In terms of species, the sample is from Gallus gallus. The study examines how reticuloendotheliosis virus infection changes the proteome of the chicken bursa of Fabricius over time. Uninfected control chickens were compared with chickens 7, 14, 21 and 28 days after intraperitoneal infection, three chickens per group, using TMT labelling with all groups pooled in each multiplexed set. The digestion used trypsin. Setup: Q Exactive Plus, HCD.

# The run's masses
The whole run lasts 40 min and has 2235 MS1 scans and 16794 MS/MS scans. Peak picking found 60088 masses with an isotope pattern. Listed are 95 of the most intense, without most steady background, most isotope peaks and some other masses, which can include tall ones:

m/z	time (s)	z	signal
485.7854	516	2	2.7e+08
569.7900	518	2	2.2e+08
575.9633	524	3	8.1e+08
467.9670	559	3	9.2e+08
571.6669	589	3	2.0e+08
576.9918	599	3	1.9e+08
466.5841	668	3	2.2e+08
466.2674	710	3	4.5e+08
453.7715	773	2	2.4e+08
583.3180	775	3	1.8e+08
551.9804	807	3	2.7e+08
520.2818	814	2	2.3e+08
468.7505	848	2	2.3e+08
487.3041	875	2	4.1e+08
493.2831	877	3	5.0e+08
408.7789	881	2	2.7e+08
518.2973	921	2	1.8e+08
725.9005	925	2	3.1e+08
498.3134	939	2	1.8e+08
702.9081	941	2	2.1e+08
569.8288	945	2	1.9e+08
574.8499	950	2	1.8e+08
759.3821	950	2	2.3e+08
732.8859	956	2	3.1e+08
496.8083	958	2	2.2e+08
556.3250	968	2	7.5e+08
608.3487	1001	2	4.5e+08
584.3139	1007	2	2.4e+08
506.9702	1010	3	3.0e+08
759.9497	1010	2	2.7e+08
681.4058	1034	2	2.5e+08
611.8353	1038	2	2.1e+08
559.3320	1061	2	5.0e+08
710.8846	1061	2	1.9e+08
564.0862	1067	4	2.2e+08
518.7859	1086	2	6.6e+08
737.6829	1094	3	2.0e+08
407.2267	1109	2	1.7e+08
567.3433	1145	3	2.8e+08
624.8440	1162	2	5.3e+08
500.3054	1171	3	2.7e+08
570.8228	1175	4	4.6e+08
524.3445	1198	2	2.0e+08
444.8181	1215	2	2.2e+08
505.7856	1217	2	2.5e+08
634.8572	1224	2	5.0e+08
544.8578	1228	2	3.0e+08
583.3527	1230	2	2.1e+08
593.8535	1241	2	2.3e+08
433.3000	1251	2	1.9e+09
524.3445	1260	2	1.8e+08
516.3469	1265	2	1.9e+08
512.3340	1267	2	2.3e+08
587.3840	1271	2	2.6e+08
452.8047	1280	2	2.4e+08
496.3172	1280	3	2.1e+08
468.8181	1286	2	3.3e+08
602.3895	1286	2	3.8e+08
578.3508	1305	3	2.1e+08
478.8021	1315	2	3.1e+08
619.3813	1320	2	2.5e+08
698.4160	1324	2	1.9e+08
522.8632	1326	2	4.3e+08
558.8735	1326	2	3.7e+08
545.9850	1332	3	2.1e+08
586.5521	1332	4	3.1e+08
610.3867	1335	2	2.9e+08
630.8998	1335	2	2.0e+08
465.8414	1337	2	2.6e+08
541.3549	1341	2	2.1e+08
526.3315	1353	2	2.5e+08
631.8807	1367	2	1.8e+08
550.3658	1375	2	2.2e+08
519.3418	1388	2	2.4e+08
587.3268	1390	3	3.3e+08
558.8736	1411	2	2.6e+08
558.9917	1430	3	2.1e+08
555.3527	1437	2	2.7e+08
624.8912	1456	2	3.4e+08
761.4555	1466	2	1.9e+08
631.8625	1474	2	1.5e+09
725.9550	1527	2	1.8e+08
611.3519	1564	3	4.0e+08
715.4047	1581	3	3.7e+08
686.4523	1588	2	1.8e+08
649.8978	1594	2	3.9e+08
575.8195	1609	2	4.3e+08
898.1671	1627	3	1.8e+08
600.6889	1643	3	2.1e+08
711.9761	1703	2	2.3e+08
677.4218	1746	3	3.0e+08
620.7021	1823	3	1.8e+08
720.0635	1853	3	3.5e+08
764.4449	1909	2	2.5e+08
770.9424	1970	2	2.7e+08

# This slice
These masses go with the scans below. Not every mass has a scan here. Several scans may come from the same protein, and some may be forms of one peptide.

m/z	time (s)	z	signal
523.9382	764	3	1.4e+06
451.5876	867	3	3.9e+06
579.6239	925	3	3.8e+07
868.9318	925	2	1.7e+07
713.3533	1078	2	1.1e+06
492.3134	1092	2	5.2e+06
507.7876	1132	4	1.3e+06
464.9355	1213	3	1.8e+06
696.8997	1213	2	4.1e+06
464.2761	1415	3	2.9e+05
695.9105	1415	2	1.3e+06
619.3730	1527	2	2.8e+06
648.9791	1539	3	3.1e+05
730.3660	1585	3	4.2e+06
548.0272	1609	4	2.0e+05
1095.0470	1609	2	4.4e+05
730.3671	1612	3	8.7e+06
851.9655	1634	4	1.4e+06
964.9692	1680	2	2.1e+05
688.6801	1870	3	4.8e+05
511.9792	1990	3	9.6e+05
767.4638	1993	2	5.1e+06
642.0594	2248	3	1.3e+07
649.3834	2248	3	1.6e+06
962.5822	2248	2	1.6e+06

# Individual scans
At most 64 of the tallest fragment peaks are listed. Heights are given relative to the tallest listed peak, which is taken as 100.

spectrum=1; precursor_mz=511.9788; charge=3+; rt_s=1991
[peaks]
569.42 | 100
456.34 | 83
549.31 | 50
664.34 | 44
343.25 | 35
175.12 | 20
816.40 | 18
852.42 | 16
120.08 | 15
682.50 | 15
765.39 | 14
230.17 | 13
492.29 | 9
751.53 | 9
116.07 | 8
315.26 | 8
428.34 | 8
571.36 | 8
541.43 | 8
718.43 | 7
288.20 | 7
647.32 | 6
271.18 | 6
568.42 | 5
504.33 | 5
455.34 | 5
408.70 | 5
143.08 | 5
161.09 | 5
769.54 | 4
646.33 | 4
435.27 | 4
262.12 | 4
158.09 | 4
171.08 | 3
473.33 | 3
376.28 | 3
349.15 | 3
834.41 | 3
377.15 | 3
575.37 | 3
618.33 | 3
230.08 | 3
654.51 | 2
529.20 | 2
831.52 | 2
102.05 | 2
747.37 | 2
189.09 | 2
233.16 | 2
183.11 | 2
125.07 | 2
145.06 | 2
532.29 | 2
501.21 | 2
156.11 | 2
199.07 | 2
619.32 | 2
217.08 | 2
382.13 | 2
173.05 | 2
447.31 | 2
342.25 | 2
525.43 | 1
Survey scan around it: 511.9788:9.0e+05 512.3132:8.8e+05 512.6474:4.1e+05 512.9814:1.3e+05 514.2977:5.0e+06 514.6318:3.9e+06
Peak annotations: 120.08 (imm F), 145.06 (int N[Deamidated]G-CO), 158.09 (y_1-NH3), 161.09 (int ST-CO), 171.08 (int ST-H2O), 173.05 (int N[Deamidated]G), 175.12 (y_1), 189.09 (int ST), 199.07 (int TN[Deamidated]-H2O), 217.08 (int TN[Deamidated]), 230.08 (int N[Deamidated]GG), 230.17 (whole tag), 262.12 (int GGF), 271.18 (y_2-NH3), 288.20 (y_2), 315.26 (a_1), 343.25 (b_1), 377.15 (int N[Deamidated]GGF), 428.34 (a_2), 435.27 (y_3), 456.34 (b_2), 492.29 (y_4), 532.29 (y_5-NH3), 541.43 (a_3), 549.31 (y_5), 569.42 (b_3), 647.32 (y_6-NH3), 654.51 (a_4), 664.34 (y_6), 682.50 (b_4), 747.37 (y_7-H2O), 751.53 (b_5-H2O), 765.39 (y_7), 769.54 (b_5), 834.41 (y_8-H2O), 852.42 (y_8)
Sequences that fit:
1) [TMT6plex]-LILISTN[Deamidated]GGFIR: 99%
From: WD repeat-containing protein 82 (WDR82, Q5ZMV7)

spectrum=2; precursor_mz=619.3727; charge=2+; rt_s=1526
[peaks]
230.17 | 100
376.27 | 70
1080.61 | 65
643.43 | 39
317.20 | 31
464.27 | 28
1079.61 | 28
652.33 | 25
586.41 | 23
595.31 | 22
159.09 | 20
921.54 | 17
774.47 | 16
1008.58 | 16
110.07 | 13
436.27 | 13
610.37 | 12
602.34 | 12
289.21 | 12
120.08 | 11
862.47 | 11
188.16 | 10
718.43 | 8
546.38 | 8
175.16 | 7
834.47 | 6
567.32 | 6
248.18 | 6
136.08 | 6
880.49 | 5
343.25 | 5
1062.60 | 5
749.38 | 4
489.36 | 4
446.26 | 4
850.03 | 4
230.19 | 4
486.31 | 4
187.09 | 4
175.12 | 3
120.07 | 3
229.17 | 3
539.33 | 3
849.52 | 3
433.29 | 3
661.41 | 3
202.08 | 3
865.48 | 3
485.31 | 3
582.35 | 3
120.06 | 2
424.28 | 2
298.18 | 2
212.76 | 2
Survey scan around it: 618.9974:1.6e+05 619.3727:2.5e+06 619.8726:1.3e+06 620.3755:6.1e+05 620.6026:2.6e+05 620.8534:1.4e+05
Peak annotations: 120.08 (imm F), 230.17 (whole tag), 289.21 (a_1), 317.20 (b_1), 376.27 (y_1), 436.27 (a_2), 446.26 (b_2-H2O), 464.27 (b_2), 489.36 (y_2), 567.32 (a_3), 586.41 (y_3), 595.31 (b_3), 610.37 (precursor-H2O^2), 643.43 (y_4), 652.33 (b_4), 749.38 (b_5), 774.47 (y_5), 834.47 (a_6), 862.47 (b_6), 921.54 (y_6)
Sequences that fit:
1) [TMT6plex]-SFMGPLK[TMT6plex]: 99%
From: Large ribosomal subunit protein uL3 (RCJMB04_14e22, Q5ZJZ2)

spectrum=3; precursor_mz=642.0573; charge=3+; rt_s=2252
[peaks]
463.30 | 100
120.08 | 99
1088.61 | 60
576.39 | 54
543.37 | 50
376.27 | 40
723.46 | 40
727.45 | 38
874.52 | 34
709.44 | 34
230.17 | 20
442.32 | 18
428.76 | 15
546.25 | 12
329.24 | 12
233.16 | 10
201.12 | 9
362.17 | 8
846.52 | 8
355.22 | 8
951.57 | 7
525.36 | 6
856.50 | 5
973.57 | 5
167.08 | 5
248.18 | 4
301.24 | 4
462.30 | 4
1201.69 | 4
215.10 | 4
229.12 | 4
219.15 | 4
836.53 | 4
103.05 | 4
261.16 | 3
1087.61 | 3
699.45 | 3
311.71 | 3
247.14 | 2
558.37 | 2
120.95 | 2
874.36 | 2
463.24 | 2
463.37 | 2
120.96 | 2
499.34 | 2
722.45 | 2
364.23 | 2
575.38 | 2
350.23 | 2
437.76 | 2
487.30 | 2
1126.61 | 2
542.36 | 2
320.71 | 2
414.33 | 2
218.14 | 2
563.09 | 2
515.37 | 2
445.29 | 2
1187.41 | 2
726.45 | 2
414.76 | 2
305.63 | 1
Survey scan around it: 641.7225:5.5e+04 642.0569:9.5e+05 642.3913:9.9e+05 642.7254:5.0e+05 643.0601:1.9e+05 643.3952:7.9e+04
Peak annotations: 120.08 (imm F), 201.12 (int IS), 215.10 (int VD), 219.15 (int FV-CO), 229.12 (int DI), 230.17 (whole tag), 233.16 (int IF-CO), 247.14 (int FV), 261.16 (int IF), 301.24 (a_1), 329.24 (b_1), 362.17 (int FVD), 376.27 (y_1), 414.33 (a_2), 442.32 (b_2), 445.29 (y_2-H2O), 463.30 (y_2), 525.36 (b_3-H2O), 543.37 (b_3), 546.25 (int PSFVD), 558.37 (y_3-H2O), 576.39 (y_3), 709.44 (b_5-H2O), 723.46 (y_4), 727.45 (b_5), 836.53 (y_5), 856.50 (b_6-H2O), 874.52 (b_6), 951.57 (y_6), 1088.61 (b_8), 1201.69 (b_9)
Sequences that fit:
1) [TMT6plex]-VITPSFVDIFISK[TMT6plex]: 99%
From: Ig-like domain-containing protein (A0A8V0XEJ0)

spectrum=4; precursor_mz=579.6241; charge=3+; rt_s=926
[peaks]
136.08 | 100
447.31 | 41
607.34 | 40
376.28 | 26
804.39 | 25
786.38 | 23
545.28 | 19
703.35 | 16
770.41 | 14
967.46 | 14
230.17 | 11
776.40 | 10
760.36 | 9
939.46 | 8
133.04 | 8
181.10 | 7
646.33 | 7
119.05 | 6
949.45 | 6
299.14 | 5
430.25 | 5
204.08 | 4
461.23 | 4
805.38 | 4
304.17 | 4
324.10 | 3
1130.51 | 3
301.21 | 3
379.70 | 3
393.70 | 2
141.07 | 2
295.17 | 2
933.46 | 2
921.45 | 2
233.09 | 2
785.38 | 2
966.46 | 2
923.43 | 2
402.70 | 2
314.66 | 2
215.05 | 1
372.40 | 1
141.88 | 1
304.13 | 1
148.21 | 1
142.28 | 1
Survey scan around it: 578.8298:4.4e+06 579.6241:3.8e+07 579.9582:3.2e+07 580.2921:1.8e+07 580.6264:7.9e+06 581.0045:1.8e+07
Peak annotations: 133.04 (imm C(cam)), 136.08 (imm Y), 230.17 (whole tag), 301.21 (b_1), 304.17 (y_3^2), 324.10 (int YC[Carbamidomethyl]), 376.28 (y_1), 430.25 (b_2), 447.31 (y_2), 545.28 (b_3), 607.34 (y_3), 646.33 (b_4), 703.35 (b_5), 770.41 (y_4), 776.40 (a_6), 786.38 (b_6-H2O), 804.39 (b_6), 933.46 (y_5), 939.46 (a_7), 949.45 (b_7-H2O), 967.46 (b_7), 1130.51 (b_8)
Sequences that fit:
1) [TMT6plex]-AEDTGTYYC[Carbamidomethyl]AK[TMT6plex]: 99%
From: Ig-like domain-containing protein (A0A8V0XEJ0)

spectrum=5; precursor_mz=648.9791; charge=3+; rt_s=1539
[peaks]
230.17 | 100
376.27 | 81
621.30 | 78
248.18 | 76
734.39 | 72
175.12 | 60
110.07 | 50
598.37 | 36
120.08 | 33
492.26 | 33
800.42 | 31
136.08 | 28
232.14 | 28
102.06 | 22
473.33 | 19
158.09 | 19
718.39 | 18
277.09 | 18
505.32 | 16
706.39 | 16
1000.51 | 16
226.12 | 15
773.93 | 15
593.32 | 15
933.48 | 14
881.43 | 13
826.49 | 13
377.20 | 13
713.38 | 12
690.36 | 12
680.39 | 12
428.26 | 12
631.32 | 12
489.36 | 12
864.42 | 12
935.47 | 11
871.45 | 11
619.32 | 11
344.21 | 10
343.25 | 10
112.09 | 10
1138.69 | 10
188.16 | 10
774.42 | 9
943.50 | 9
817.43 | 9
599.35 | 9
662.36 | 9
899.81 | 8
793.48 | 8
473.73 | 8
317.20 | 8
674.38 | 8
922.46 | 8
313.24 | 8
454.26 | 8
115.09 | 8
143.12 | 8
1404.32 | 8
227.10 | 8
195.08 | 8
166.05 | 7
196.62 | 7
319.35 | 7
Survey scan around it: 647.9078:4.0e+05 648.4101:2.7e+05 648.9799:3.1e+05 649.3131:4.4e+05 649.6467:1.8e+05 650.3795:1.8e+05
Peak annotations: 102.06 (imm E), 112.09 (imm R-NH3), 120.08 (imm F), 158.09 (y_1-NH3), 175.12 (y_1), 230.17 (whole tag), 428.26 (y_4-CH4SO), 492.26 (b_2), 593.32 (a_3), 598.37 (y_6-CH4SO), 621.30 (b_3), 662.36 (y_6), 706.39 (a_4), 734.39 (b_4), 800.42 (y_8-CH4SO), 817.43 (b_5-CH4SO), 864.42 (y_8), 871.45 (y_9-CH4SO), 881.43 (b_5), 935.47 (y_9), 1000.51 (y_10-CH4SO)
Sequences that fit:
1) [TMT6plex]-FDEIM[Oxidation]EASDGIM[Oxidation]VAR: 99%
From: Pyruvate kinase PKM (PKM, P00548)

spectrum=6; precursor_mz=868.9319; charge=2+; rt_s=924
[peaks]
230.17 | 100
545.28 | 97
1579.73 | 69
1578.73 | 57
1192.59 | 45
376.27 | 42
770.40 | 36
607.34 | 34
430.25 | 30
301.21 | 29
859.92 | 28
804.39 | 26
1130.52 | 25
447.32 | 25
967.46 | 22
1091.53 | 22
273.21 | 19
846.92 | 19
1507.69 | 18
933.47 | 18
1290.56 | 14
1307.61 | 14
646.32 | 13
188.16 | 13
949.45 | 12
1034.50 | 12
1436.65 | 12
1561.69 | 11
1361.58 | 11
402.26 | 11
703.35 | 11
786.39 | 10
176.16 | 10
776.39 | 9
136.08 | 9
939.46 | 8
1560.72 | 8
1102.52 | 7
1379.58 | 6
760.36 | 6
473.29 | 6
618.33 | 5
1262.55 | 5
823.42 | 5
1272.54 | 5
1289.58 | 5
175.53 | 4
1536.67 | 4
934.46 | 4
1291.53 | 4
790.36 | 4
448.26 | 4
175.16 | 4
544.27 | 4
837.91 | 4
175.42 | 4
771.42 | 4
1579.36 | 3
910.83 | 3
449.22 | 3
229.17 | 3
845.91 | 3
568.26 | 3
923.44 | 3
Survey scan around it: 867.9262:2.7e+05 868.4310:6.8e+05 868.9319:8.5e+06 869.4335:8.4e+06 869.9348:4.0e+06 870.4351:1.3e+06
Same neutral mass as scan 4, at another charge and at about the same time. The peaks in common include that scan's b_6, b_7, b_8, y_1, y_2, y_3, y_4 and y_5.
Peak annotations: 136.08 (imm Y), 230.17 (whole tag), 273.21 (a_1), 301.21 (b_1), 376.27 (y_1), 402.26 (a_2), 430.25 (b_2), 447.32 (y_2), 545.28 (b_3), 607.34 (y_3), 618.33 (a_4), 646.32 (b_4), 703.35 (b_5), 770.40 (y_4), 776.39 (a_6), 786.39 (b_6-H2O), 804.39 (b_6), 859.92 (precursor-H2O^2), 933.47 (y_5), 939.46 (a_7), 949.45 (b_7-H2O), 967.46 (b_7), 1091.53 (y_7), 1102.52 (a_8), 1130.52 (b_8), 1192.59 (y_8), 1262.55 (a_9), 1272.54 (b_9-H2O), 1290.56 (b_9), 1307.61 (y_9), 1361.58 (b_10), 1436.65 (y_10)
Sequences that fit:
1) [TMT6plex]-AEDTGTYYC[Carbamidomethyl]AK[TMT6plex]: 99%
From: Ig-like domain-containing protein (A0A8V0XEJ0)

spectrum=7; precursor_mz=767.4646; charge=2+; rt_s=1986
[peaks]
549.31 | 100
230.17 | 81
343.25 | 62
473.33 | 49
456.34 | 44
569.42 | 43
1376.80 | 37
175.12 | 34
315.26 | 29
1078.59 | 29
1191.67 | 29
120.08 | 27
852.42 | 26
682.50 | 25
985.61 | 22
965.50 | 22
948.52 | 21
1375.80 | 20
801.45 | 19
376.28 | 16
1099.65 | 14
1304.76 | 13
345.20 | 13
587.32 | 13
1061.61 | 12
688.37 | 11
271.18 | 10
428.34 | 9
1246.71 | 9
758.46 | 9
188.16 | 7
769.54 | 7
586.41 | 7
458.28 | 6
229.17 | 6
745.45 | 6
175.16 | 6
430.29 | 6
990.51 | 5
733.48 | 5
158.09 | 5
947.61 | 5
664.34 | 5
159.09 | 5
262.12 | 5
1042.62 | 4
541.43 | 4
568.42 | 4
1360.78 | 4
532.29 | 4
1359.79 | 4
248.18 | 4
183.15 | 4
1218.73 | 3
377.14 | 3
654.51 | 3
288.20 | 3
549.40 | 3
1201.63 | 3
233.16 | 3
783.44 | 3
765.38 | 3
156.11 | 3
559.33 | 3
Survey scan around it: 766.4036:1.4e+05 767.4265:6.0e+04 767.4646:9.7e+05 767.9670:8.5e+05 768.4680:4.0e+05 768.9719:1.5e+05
The same neutral mass as scan 1, in a different charge state and at about the same time. Shared peaks include scan 1's b_4, b_5, y_1, y_2, y_5, y_6, y_7 and y_8.
Peak annotations: 120.08 (imm F), 158.09 (y_1-NH3), 175.12 (y_1), 230.17 (whole tag), 262.12 (int GGF), 271.18 (y_2-NH3), 288.20 (y_2), 315.26 (a_1), 343.25 (b_1), 377.14 (int N[Deamidated]GGF), 428.34 (a_2), 456.34 (b_2), 532.29 (y_5-NH3), 541.43 (a_3), 549.31 (y_5), 569.42 (b_3), 654.51 (a_4), 664.34 (y_6), 682.50 (b_4), 758.46 (precursor-H2O^2), 765.38 (y_7), 769.54 (b_5), 852.42 (y_8), 965.50 (y_9), 985.61 (b_7), 1078.59 (y_10), 1099.65 (b_9), 1191.67 (y_11), 1218.73 (a_10), 1246.71 (b_10)
Sequences that fit:
1) [TMT6plex]-LILISTN[Deamidated]GGFIR: 99%
From: WD repeat-containing protein 82 (WDR82, Q5ZMV7)

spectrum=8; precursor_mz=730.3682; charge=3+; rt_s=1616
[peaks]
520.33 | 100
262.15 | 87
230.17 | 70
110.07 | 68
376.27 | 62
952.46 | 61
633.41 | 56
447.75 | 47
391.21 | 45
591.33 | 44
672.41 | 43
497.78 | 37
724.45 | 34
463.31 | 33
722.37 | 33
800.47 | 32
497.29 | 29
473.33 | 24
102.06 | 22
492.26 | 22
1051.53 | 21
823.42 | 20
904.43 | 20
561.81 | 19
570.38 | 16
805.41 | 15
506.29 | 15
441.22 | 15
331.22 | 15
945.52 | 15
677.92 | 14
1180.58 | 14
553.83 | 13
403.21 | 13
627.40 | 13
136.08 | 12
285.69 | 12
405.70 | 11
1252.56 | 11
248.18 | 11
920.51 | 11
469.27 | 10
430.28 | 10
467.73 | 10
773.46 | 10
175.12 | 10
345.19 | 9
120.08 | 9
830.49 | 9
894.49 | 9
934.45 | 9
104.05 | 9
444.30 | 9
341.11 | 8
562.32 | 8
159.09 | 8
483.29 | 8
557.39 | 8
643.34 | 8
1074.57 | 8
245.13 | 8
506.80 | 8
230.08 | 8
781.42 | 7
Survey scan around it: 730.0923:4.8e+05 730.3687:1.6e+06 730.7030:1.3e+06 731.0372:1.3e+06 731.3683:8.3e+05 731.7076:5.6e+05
Peak annotations: 102.06 (imm E), 104.05 (imm M), 120.08 (imm F), 230.08 (int N[Deamidated]GG), 230.17 (whole tag), 345.19 (b_1), 376.27 (y_1), 447.75 (y_7^2), 463.31 (y_2), 492.26 (b_2), 520.33 (y_3), 591.33 (b_3), 633.41 (y_4), 722.37 (b_4), 805.41 (b_5-H2O), 823.42 (b_5), 830.49 (y_7-CH4SO), 894.49 (y_7), 934.45 (b_6-H2O), 945.52 (y_8-CH4SO), 952.46 (b_6), 1051.53 (b_7), 1180.58 (b_8)
Sequences that fit:
1) [TMT6plex]-DFVMTEVEN[Deamidated]GGM[Oxidation]LGSK[TMT6plex]: 90%
From: Pyruvate kinase PKM (PKM, P00548)

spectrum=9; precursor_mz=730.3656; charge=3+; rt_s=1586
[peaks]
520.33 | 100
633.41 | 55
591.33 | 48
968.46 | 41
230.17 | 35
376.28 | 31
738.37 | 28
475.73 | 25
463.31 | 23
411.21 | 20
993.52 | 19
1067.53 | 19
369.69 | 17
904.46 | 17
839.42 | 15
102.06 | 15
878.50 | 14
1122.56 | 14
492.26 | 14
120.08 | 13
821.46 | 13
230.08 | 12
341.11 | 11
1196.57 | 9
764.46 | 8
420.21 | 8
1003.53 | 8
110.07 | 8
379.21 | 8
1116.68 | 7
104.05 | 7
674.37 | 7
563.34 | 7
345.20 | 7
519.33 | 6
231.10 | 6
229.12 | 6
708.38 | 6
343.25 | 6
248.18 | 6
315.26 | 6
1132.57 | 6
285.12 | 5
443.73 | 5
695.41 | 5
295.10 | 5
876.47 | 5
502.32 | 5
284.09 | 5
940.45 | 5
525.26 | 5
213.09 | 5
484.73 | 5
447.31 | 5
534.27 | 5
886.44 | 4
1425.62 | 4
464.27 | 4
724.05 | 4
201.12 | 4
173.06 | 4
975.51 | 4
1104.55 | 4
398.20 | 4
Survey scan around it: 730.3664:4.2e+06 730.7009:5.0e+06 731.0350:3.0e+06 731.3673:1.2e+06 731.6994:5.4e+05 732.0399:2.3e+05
The same precursor as scan 8. A modification may sit on another residue here, which would move the fragments between the two sites. Shared peaks include scan 8's b_1, b_2, b_3, y_1, y_2, y_3 and y_4.
Peak annotations: 102.06 (imm E), 104.05 (imm M), 120.08 (imm F), 173.06 (int N[Deamidated]G), 201.12 (int EV-CO), 213.09 (int TE-H2O), 229.12 (int EV), 230.08 (int N[Deamidated]GG), 230.17 (whole tag), 231.10 (int TE), 345.20 (b_1), 376.28 (y_1), 463.31 (y_2), 464.27 (a_2), 492.26 (b_2), 502.32 (y_3-H2O), 520.33 (y_3), 563.34 (a_3), 591.33 (b_3), 633.41 (y_4), 674.37 (b_4-CH4SO), 738.37 (b_4), 764.46 (y_5), 839.42 (b_5), 878.50 (y_7), 904.46 (b_6-CH4SO), 968.46 (b_6), 975.51 (y_8-H2O), 993.52 (y_8), 1003.53 (b_7-CH4SO), 1067.53 (b_7), 1104.55 (y_9-H2O), 1122.56 (y_9), 1132.57 (b_8-CH4SO), 1196.57 (b_8), 1425.62 (b_11)
Sequences that fit:
1) [TMT6plex]-DFVM[Oxidation]TEVEN[Deamidated]GGMLGSK[TMT6plex]: 99%
From: Pyruvate kinase PKM (PKM, P00548)

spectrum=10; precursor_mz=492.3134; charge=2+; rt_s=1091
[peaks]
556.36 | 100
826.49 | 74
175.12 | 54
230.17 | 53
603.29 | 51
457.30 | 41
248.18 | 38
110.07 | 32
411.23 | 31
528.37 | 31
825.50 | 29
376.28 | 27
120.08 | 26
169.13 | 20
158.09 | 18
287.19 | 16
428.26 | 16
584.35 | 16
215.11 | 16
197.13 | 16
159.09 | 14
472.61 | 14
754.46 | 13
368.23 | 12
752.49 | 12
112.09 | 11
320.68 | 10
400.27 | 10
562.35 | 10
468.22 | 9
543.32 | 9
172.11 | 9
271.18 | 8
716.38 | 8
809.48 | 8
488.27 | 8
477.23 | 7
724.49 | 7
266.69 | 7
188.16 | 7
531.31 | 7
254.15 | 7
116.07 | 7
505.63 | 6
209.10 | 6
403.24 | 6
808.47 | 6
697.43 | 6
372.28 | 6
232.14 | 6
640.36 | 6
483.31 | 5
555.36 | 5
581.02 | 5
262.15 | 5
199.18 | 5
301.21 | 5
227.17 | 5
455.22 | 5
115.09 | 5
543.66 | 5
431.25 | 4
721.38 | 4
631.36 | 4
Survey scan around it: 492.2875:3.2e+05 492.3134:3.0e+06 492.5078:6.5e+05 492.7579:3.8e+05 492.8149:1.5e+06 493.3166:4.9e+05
Peak annotations: 112.09 (imm R-NH3), 158.09 (y_1-NH3), 175.12 (y_1), 215.11 (y_2-NH3), 230.17 (whole tag), 232.14 (y_2), 254.15 (int GVP), 287.19 (b_1), 372.28 (a_2), 400.27 (b_2), 411.23 (y_4-NH3), 428.26 (y_4), 457.30 (b_3), 483.31 (precursor-H2O^2), 528.37 (a_4), 556.36 (b_4), 584.35 (y_6), 697.43 (y_7), 724.49 (a_6), 752.49 (b_6)
Sequences that fit:
1) [TMT6plex]-GLGVPVGR: 80%
From: Transcription factor RelB homolog (RELB, P51509), if the peptide is right

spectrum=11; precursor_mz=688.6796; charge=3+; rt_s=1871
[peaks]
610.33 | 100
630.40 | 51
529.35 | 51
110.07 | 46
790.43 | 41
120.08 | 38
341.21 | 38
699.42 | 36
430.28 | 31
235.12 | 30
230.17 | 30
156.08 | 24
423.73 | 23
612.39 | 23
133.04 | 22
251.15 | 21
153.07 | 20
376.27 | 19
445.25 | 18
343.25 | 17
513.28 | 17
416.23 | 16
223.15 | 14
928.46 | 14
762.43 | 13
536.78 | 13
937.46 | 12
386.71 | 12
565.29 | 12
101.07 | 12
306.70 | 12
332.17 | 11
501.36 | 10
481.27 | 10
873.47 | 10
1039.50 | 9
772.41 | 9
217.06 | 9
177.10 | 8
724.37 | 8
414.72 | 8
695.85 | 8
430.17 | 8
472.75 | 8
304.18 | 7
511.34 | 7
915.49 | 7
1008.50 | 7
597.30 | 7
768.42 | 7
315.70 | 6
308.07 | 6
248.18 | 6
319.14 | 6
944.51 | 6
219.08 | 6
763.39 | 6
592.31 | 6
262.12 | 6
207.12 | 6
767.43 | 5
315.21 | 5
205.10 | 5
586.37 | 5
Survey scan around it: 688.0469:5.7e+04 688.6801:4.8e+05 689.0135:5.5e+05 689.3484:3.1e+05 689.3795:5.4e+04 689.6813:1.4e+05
Peak annotations: 101.07 (imm Q), 110.07 (imm H), 120.08 (imm F), 133.04 (imm C(cam)), 177.10 (int GF-CO), 205.10 (int GF), 207.12 (int PH-CO), 219.08 (int M[Oxidation]A), 223.15 (int HL-CO), 230.17 (whole tag), 235.12 (int PH), 251.15 (int HL), 262.12 (int FN), 308.07 (int C[Carbamidomethyl]M[Oxidation]), 319.14 (int GFN), 332.17 (int PPH), 343.25 (b_1), 416.23 (y_3), 430.28 (b_2), 445.25 (int PPHL), 501.36 (a_3), 511.34 (b_3-H2O), 513.28 (y_4), 529.35 (b_3), 610.33 (y_5), 612.39 (b_4-H2O), 630.40 (b_4), 724.37 (y_6), 762.43 (a_5), 772.41 (b_5-H2O), 790.43 (b_5), 873.47 (b_6-CH4SO), 928.46 (y_8), 937.46 (b_6), 944.51 (b_7-CH4SO), 1008.50 (b_7), 1039.50 (y_9-NH3)
Sequences that fit:
1) [TMT6plex]-LSVTC[Carbamidomethyl]M[Oxidation]AQGFNPPHLF: 99%
From: Ig-like domain-containing protein (A0A8V0XEJ0)

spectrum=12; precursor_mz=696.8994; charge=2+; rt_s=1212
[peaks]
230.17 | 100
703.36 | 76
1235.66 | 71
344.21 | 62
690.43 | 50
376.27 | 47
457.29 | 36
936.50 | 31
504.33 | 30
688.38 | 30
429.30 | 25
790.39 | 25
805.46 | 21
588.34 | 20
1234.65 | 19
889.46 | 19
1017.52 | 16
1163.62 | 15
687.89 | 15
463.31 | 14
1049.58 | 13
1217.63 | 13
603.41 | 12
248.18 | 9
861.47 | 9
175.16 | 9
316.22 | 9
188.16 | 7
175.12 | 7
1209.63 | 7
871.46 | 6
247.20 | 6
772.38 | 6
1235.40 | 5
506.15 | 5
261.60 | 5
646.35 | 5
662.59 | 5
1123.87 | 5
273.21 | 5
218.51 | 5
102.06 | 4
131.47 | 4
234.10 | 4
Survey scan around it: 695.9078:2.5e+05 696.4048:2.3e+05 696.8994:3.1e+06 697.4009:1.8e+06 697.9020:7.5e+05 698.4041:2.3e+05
Peak annotations: 230.17 (whole tag), 316.22 (a_1), 344.21 (b_1), 376.27 (y_1), 429.30 (a_2), 457.29 (b_2), 504.33 (y_2), 588.34 (b_3), 603.41 (y_3), 687.89 (precursor-H2O^2), 688.38 (precursor-NH3^2), 690.43 (y_4), 703.36 (b_4), 772.38 (b_5-H2O), 790.39 (b_5), 805.46 (y_5), 861.47 (a_6), 871.46 (b_6-H2O), 889.46 (b_6), 936.50 (y_6), 1017.52 (b_7), 1049.58 (y_7)
Sequences that fit:
1) [TMT6plex]-NIMDSVQK[TMT6plex]: 99%
From: Tetraspanin (TSPAN15, F1NZ33)

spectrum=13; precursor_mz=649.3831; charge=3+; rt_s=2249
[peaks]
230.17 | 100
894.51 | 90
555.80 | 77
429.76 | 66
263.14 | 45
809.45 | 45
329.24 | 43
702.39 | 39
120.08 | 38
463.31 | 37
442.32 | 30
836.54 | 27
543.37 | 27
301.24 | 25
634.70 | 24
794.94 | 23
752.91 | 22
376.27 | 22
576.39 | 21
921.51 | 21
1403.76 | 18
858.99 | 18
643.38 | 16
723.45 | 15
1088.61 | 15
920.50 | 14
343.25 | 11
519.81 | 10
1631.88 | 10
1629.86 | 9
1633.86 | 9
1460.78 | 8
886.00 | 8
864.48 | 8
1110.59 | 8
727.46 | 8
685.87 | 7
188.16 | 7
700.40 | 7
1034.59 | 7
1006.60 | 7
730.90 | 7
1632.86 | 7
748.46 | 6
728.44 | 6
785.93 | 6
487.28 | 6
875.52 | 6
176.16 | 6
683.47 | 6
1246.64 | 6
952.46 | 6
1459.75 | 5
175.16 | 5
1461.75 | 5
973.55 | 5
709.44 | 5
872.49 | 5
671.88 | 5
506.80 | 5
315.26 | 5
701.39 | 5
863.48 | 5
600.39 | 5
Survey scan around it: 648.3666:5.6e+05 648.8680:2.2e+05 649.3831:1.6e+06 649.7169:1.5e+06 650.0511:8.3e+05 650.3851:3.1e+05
Compared with scan 3, this peptide measures about 21.98 Da heavier. Shared peaks include scan 3's b_2, b_3, b_5, y_1, y_2, y_3, y_4 and y_5. Moved by the same mass: that scan's b_8 to 1110.59, y_6 to 973.55.
Peak annotations: 120.08 (imm F), 230.17 (whole tag), 301.24 (a_1), 329.24 (b_1), 376.27 (y_1), 442.32 (b_2), 463.31 (y_2), 487.28 (y_6^2), 543.37 (b_3), 576.39 (y_3), 643.38 (precursor-H2O^3), 702.39 (y_10^2), 709.44 (b_5-H2O), 723.45 (y_4), 727.46 (b_5), 752.91 (y_11^2), 809.45 (y_12^2), 836.54 (y_5), 973.55 (y_6), 1110.59 (b_8), 1403.76 (y_10)
Sequences that fit:
1) [TMT6plex]-VITPSFVDIFISK[TMT6plex] plus a sodium ion in place of a proton (+21.982 Da), site not determined: 90%
From: Ig-like domain-containing protein (A0A8V0XEJ0)

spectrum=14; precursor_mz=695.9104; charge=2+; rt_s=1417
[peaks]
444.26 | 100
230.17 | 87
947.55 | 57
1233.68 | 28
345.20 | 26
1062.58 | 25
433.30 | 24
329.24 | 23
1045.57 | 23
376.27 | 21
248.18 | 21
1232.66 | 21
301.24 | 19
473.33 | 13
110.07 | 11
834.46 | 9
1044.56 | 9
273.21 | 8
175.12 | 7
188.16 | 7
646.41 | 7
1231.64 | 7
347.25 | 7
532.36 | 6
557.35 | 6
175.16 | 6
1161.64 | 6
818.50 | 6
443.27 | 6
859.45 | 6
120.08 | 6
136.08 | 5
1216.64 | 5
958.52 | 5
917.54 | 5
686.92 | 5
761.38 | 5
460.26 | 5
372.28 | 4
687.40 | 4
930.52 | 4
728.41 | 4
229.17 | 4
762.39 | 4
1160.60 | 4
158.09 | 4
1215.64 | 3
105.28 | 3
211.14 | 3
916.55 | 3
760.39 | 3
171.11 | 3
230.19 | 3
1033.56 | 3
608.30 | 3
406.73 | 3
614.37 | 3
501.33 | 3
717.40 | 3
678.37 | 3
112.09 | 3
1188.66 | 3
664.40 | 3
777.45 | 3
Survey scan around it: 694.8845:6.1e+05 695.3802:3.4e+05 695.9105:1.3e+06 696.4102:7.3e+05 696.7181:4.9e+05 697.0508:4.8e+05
Peak annotations: 171.11 (int LG), 230.17 (whole tag), 301.24 (a_1), 329.24 (b_1), 376.27 (y_1), 433.30 (y_2), 444.26 (b_2), 532.36 (y_3), 557.35 (b_3), 614.37 (b_4), 646.41 (y_4), 777.45 (y_5), 834.46 (y_6), 859.45 (b_6), 930.52 (y_7-NH3), 947.55 (y_7), 958.52 (b_7), 1062.58 (y_8)
Sequences that fit:
1) [TMT6plex]-VN[Deamidated]LGMNVGK[TMT6plex]: 99%
From: Pyruvate kinase PKM (PKM, P00548)

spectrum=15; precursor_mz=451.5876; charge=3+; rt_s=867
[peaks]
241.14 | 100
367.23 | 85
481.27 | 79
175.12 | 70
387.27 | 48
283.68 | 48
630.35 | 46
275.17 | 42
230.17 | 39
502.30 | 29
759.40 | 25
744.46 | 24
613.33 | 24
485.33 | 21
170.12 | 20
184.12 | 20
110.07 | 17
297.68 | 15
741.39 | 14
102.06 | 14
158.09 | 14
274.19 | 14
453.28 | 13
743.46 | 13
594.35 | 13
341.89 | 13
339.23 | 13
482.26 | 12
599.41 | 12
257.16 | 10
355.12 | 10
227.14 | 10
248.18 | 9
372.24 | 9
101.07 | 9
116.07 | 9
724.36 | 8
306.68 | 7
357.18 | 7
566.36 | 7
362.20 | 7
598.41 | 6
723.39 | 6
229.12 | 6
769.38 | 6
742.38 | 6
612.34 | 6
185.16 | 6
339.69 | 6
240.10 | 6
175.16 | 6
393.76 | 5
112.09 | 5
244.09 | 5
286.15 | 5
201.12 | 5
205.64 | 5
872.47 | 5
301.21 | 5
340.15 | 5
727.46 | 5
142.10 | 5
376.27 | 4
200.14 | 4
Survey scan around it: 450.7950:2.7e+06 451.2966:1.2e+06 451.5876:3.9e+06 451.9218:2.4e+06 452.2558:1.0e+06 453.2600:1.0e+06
Peak annotations: 101.07 (imm Q), 102.06 (imm E), 110.07 (imm H), 112.09 (imm R-NH3), 158.09 (y_1-NH3), 175.12 (y_1), 184.12 (b_1^2), 201.12 (int DL-CO), 229.12 (int DL), 230.17 (whole tag), 241.14 (b_2^2), 244.09 (int QD), 257.16 (y_2-NH3), 274.19 (y_2), 297.68 (b_3^2), 306.68 (y_5-H2O^2), 339.23 (a_1), 357.18 (int NLE), 362.20 (b_4^2), 367.23 (b_1), 387.27 (y_3), 453.28 (a_2), 481.27 (b_2), 502.30 (y_4), 566.36 (a_3), 594.35 (b_3), 612.34 (y_5-H2O), 613.33 (y_5-NH3), 630.35 (y_5), 723.39 (b_4), 741.39 (y_6-H2O), 759.40 (y_6), 872.47 (y_7)
Sequences that fit:
1) [TMT6plex]-HNLEQDLVR: 99%
From: non-specific serine/threonine protein kinase (TAOK1, E1BYH2)

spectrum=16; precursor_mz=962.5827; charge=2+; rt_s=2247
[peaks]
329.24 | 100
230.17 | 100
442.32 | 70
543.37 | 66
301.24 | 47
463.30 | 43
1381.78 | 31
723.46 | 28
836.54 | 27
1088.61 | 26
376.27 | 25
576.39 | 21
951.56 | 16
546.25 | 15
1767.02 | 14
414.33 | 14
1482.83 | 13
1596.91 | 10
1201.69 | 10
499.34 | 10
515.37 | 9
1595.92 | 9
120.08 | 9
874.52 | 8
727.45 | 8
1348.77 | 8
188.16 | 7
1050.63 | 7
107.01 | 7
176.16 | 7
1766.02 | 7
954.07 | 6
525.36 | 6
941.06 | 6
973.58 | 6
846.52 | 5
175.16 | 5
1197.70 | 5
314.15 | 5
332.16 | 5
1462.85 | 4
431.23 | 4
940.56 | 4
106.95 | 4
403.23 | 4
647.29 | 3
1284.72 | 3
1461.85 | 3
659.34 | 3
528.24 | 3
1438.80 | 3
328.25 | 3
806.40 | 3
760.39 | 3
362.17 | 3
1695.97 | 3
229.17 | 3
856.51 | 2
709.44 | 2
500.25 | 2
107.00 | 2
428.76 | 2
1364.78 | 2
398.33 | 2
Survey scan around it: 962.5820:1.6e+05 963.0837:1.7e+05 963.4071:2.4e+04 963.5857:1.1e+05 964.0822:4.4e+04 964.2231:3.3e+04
Same neutral mass as scan 3, at another charge and at about the same time. Shared peaks include that scan's b_8, b_9, y_1, y_2, y_3, y_4, y_5 and y_6.
Peak annotations: 120.08 (imm F), 230.17 (whole tag), 301.24 (a_1), 314.15 (int PSF-H2O), 329.24 (b_1), 332.16 (int PSF), 362.17 (int FVD), 376.27 (y_1), 414.33 (a_2), 431.23 (int PSFV), 442.32 (b_2), 463.30 (y_2), 515.37 (a_3), 525.36 (b_3-H2O), 543.37 (b_3), 546.25 (int PSFVD), 576.39 (y_3), 659.34 (int PSFVDI), 709.44 (b_5-H2O), 723.46 (y_4), 727.45 (b_5), 836.54 (y_5), 846.52 (a_6), 856.51 (b_6-H2O), 874.52 (b_6), 951.56 (y_6), 973.58 (b_7), 1050.63 (y_7), 1088.61 (b_8), 1197.70 (y_8), 1201.69 (b_9), 1348.77 (b_10), 1381.78 (y_10), 1461.85 (b_11), 1462.85 (b_11 M+1), 1482.83 (y_11), 1595.92 (y_12), 1596.91 (y_12 M+1)
Sequences that fit:
1) [TMT6plex]-VITPSFVDIFISK[TMT6plex]: 99%
From: Ig-like domain-containing protein (A0A8V0XEJ0)

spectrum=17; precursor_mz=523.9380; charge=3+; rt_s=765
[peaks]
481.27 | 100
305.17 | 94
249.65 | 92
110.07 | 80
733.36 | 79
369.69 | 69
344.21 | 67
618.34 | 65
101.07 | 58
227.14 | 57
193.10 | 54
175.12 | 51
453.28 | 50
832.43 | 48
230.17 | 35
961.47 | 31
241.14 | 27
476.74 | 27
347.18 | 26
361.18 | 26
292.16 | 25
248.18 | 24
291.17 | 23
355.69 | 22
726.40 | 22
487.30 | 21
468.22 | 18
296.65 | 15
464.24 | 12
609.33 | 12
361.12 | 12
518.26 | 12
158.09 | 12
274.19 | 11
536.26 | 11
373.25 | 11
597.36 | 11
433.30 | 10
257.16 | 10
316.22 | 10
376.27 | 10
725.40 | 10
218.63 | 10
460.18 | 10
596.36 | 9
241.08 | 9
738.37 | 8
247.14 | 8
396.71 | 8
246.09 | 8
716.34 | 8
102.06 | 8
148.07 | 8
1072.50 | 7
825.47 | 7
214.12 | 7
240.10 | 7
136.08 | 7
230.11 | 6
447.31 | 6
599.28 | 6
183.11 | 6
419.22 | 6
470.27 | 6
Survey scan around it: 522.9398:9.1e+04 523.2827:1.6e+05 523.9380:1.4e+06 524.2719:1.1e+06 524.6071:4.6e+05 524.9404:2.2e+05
Peak annotations: 101.07 (imm Q), 102.06 (imm E), 110.07 (imm H), 158.09 (y_1-NH3), 175.12 (y_1), 214.12 (int NV), 230.17 (whole tag), 241.14 (b_2^2), 246.09 (int MN), 257.16 (y_2-NH3), 274.19 (y_2), 296.65 (b_3-NH3^2), 305.17 (b_3^2), 316.22 (a_1), 344.21 (b_1), 361.12 (int DMN), 361.18 (b_4-NH3^2), 369.69 (b_4^2), 373.25 (y_3), 419.22 (b_5^2), 453.28 (a_2), 460.18 (int VDMN), 464.24 (b_2-NH3), 468.22 (b_6-NH3^2), 470.27 (y_4-NH3), 476.74 (b_6^2), 481.27 (b_2), 487.30 (y_4), 518.26 (precursor-NH3^3), 536.26 (y_9-H2O^2), 599.28 (b_8^2), 609.33 (b_3), 618.34 (y_5), 716.34 (y_6-NH3), 733.36 (y_6), 738.37 (b_4), 832.43 (y_7), 961.47 (y_8), 1072.50 (y_9-NH3)
Sequences that fit:
1) [TMT6plex]-NHQEVDMNVVR: 99%
From: Transcription factor RelB homolog (RELB, P51509)

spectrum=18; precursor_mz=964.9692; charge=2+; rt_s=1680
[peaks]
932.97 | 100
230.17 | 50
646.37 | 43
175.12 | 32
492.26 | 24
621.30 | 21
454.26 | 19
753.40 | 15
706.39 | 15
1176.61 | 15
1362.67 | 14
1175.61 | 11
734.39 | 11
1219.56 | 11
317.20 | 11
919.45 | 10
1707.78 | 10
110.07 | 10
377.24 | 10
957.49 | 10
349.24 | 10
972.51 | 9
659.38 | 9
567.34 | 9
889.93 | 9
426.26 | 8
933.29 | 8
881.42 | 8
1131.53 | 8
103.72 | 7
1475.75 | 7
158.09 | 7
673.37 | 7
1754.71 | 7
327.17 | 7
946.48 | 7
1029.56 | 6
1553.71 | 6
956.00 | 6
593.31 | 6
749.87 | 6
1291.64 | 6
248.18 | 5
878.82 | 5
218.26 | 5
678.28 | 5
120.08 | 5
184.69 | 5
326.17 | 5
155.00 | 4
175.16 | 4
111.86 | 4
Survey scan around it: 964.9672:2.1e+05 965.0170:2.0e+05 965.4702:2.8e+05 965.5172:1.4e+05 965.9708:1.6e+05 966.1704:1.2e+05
Relative to scan 5, the neutral mass is about 15.99 Da lighter. The peaks in common include scan 5's b_2, b_3, b_4, b_5 and y_1. Shifted by that mass: that scan's y_6 to 646.37, y_9 to 919.45.
Peak annotations: 120.08 (imm F), 158.09 (y_1-NH3), 175.12 (y_1), 230.17 (whole tag), 349.24 (a_1), 377.24 (b_1), 492.26 (b_2), 593.31 (a_3), 621.30 (b_3), 646.37 (y_6), 706.39 (a_4), 734.39 (b_4), 881.42 (b_5), 919.45 (y_9), 932.97 (precursor-CH4SO^2), 1131.53 (y_11-CH4SO), 1219.56 (b_9-CH4SO)
Sequences that fit:
1) [TMT6plex]-FDEIM[Oxidation]EASDGIMVAR: 99%
From: Pyruvate kinase PKM (PKM, P00548)

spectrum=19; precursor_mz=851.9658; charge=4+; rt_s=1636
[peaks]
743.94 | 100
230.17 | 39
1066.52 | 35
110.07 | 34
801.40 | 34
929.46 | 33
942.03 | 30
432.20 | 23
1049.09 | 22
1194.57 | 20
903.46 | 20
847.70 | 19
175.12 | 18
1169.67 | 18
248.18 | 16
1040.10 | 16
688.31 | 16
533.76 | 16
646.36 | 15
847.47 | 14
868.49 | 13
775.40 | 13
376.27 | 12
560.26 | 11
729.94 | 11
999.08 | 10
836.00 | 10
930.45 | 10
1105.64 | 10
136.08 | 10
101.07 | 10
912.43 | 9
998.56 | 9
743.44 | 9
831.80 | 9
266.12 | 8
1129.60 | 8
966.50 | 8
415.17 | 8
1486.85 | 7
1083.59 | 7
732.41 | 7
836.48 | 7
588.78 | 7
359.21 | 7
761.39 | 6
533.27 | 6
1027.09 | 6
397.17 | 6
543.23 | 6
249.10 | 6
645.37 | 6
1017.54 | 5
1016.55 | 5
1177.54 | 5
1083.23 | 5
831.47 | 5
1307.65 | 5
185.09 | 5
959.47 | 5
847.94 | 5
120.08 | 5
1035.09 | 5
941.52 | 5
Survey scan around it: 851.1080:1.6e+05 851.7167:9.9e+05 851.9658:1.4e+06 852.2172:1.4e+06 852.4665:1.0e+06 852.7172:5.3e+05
Peak annotations: 101.07 (imm Q), 110.07 (imm H), 175.12 (y_1), 185.09 (int PS), 230.17 (whole tag), 266.12 (int QH), 359.21 (b_1), 397.17 (int PSPD), 415.17 (y_3-NH3), 432.20 (y_3), 533.27 (b_3), 533.76 (y_8^2), 543.23 (y_4-NH3), 560.26 (y_4), 646.36 (b_4), 688.31 (y_5), 743.94 (b_9^2), 761.39 (y_12^2), 775.40 (b_5), 801.40 (y_6), 836.00 (b_11^2), 847.47 (precursor-NH3^4), 868.49 (b_19^3), 903.46 (b_6), 912.43 (y_7-NH3), 929.46 (y_7), 942.03 (b_13^2), 959.47 (y_16^2), 998.56 (b_14^2), 1016.55 (b_7), 1017.54 (b_7 M+1), 1040.10 (b_15-H2O^2), 1049.09 (b_15^2), 1066.52 (y_8), 1105.64 (b_16^2), 1129.60 (y_17-NH3^2), 1169.67 (b_17^2), 1177.54 (y_9-NH3), 1194.57 (y_9), 1307.65 (y_10), 1486.85 (b_22^2)
Sequences that fit:
1) [TMT6plex]-ESSLEQILK[TMT6plex]PSPDLTIQHQLQQPC[Carbamidomethyl]R as its M+1 isotope: 99%
From: NLR family member X1 (NLRX1, A0A8V0ZYD5)

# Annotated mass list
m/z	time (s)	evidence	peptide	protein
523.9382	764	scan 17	[TMT6plex]-NHQEVDMNVVR	RELB
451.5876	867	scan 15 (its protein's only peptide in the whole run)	[TMT6plex]-HNLEQDLVR	TAOK1 (rests on one peptide)
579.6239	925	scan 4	[TMT6plex]-AEDTGTYYC[Carbamidomethyl]AK[TMT6plex]	Ig-like domain-containing protein (A0A8V0XEJ0)
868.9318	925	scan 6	[TMT6plex]-AEDTGTYYC[Carbamidomethyl]AK[TMT6plex]	Ig-like domain-containing protein (A0A8V0XEJ0)
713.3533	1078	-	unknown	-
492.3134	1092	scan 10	[TMT6plex]-GLGVPVGR (uncertain)	RELB, if the peptide is right
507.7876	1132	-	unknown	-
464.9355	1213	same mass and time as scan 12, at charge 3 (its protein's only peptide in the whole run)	[TMT6plex]-NIMDSVQK[TMT6plex]	TSPAN15 (rests on one peptide)
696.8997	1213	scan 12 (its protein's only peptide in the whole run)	[TMT6plex]-NIMDSVQK[TMT6plex]	TSPAN15 (rests on one peptide)
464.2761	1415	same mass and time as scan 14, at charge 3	[TMT6plex]-VN[Deamidated]LGMNVGK[TMT6plex]	PKM
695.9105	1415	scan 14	[TMT6plex]-VN[Deamidated]LGMNVGK[TMT6plex]	PKM
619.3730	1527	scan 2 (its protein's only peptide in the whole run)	[TMT6plex]-SFMGPLK[TMT6plex]	Large ribosomal subunit protein uL3 (Q5ZJZ2) (rests on one peptide)
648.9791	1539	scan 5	[TMT6plex]-FDEIM[Oxidation]EASDGIM[Oxidation]VAR	PKM
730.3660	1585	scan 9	[TMT6plex]-DFVM[Oxidation]TEVEN[Deamidated]GGMLGSK[TMT6plex]	PKM
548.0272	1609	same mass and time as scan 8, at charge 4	[TMT6plex]-DFVMTEVEN[Deamidated]GGM[Oxidation]LGSK[TMT6plex]	PKM
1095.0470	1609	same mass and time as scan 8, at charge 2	[TMT6plex]-DFVMTEVEN[Deamidated]GGM[Oxidation]LGSK[TMT6plex]	PKM
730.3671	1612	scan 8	[TMT6plex]-DFVMTEVEN[Deamidated]GGM[Oxidation]LGSK[TMT6plex]	PKM
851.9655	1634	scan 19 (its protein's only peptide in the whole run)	[TMT6plex]-ESSLEQILK[TMT6plex]PSPDLTIQHQLQQPC[Carbamidomethyl]R as its M+1 isotope	NLRX1 (rests on one peptide)
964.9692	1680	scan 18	[TMT6plex]-FDEIM[Oxidation]EASDGIMVAR	PKM
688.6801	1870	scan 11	[TMT6plex]-LSVTC[Carbamidomethyl]M[Oxidation]AQGFNPPHLF	Ig-like domain-containing protein (A0A8V0XEJ0)
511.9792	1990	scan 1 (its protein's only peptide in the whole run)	[TMT6plex]-LILISTN[Deamidated]GGFIR	WDR82 (rests on one peptide)
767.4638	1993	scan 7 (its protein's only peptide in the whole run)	[TMT6plex]-LILISTN[Deamidated]GGFIR	WDR82 (rests on one peptide)
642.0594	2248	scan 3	[TMT6plex]-VITPSFVDIFISK[TMT6plex]	Ig-like domain-containing protein (A0A8V0XEJ0)
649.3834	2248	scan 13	[TMT6plex]-VITPSFVDIFISK[TMT6plex] with a sodium ion in place of a proton (+21.982 Da); the site is not settled	Ig-like domain-containing protein (A0A8V0XEJ0)
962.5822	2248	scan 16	[TMT6plex]-VITPSFVDIFISK[TMT6plex]	Ig-like domain-containing protein (A0A8V0XEJ0)

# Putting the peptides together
- Scans 3, 4, 6, 11, 13 and 16: 3 peptides of Ig-like domain-containing protein (A0A8V0XEJ0). These scans cover residues 38-48, 287-299 and 408-423 of its 569 residues.
- Scans 5, 8, 9, 14 and 18: 3 peptides of Pyruvate kinase PKM (PKM, P00548). These scans cover residues 190-205, 279-293 and 489-497 of its 530 residues.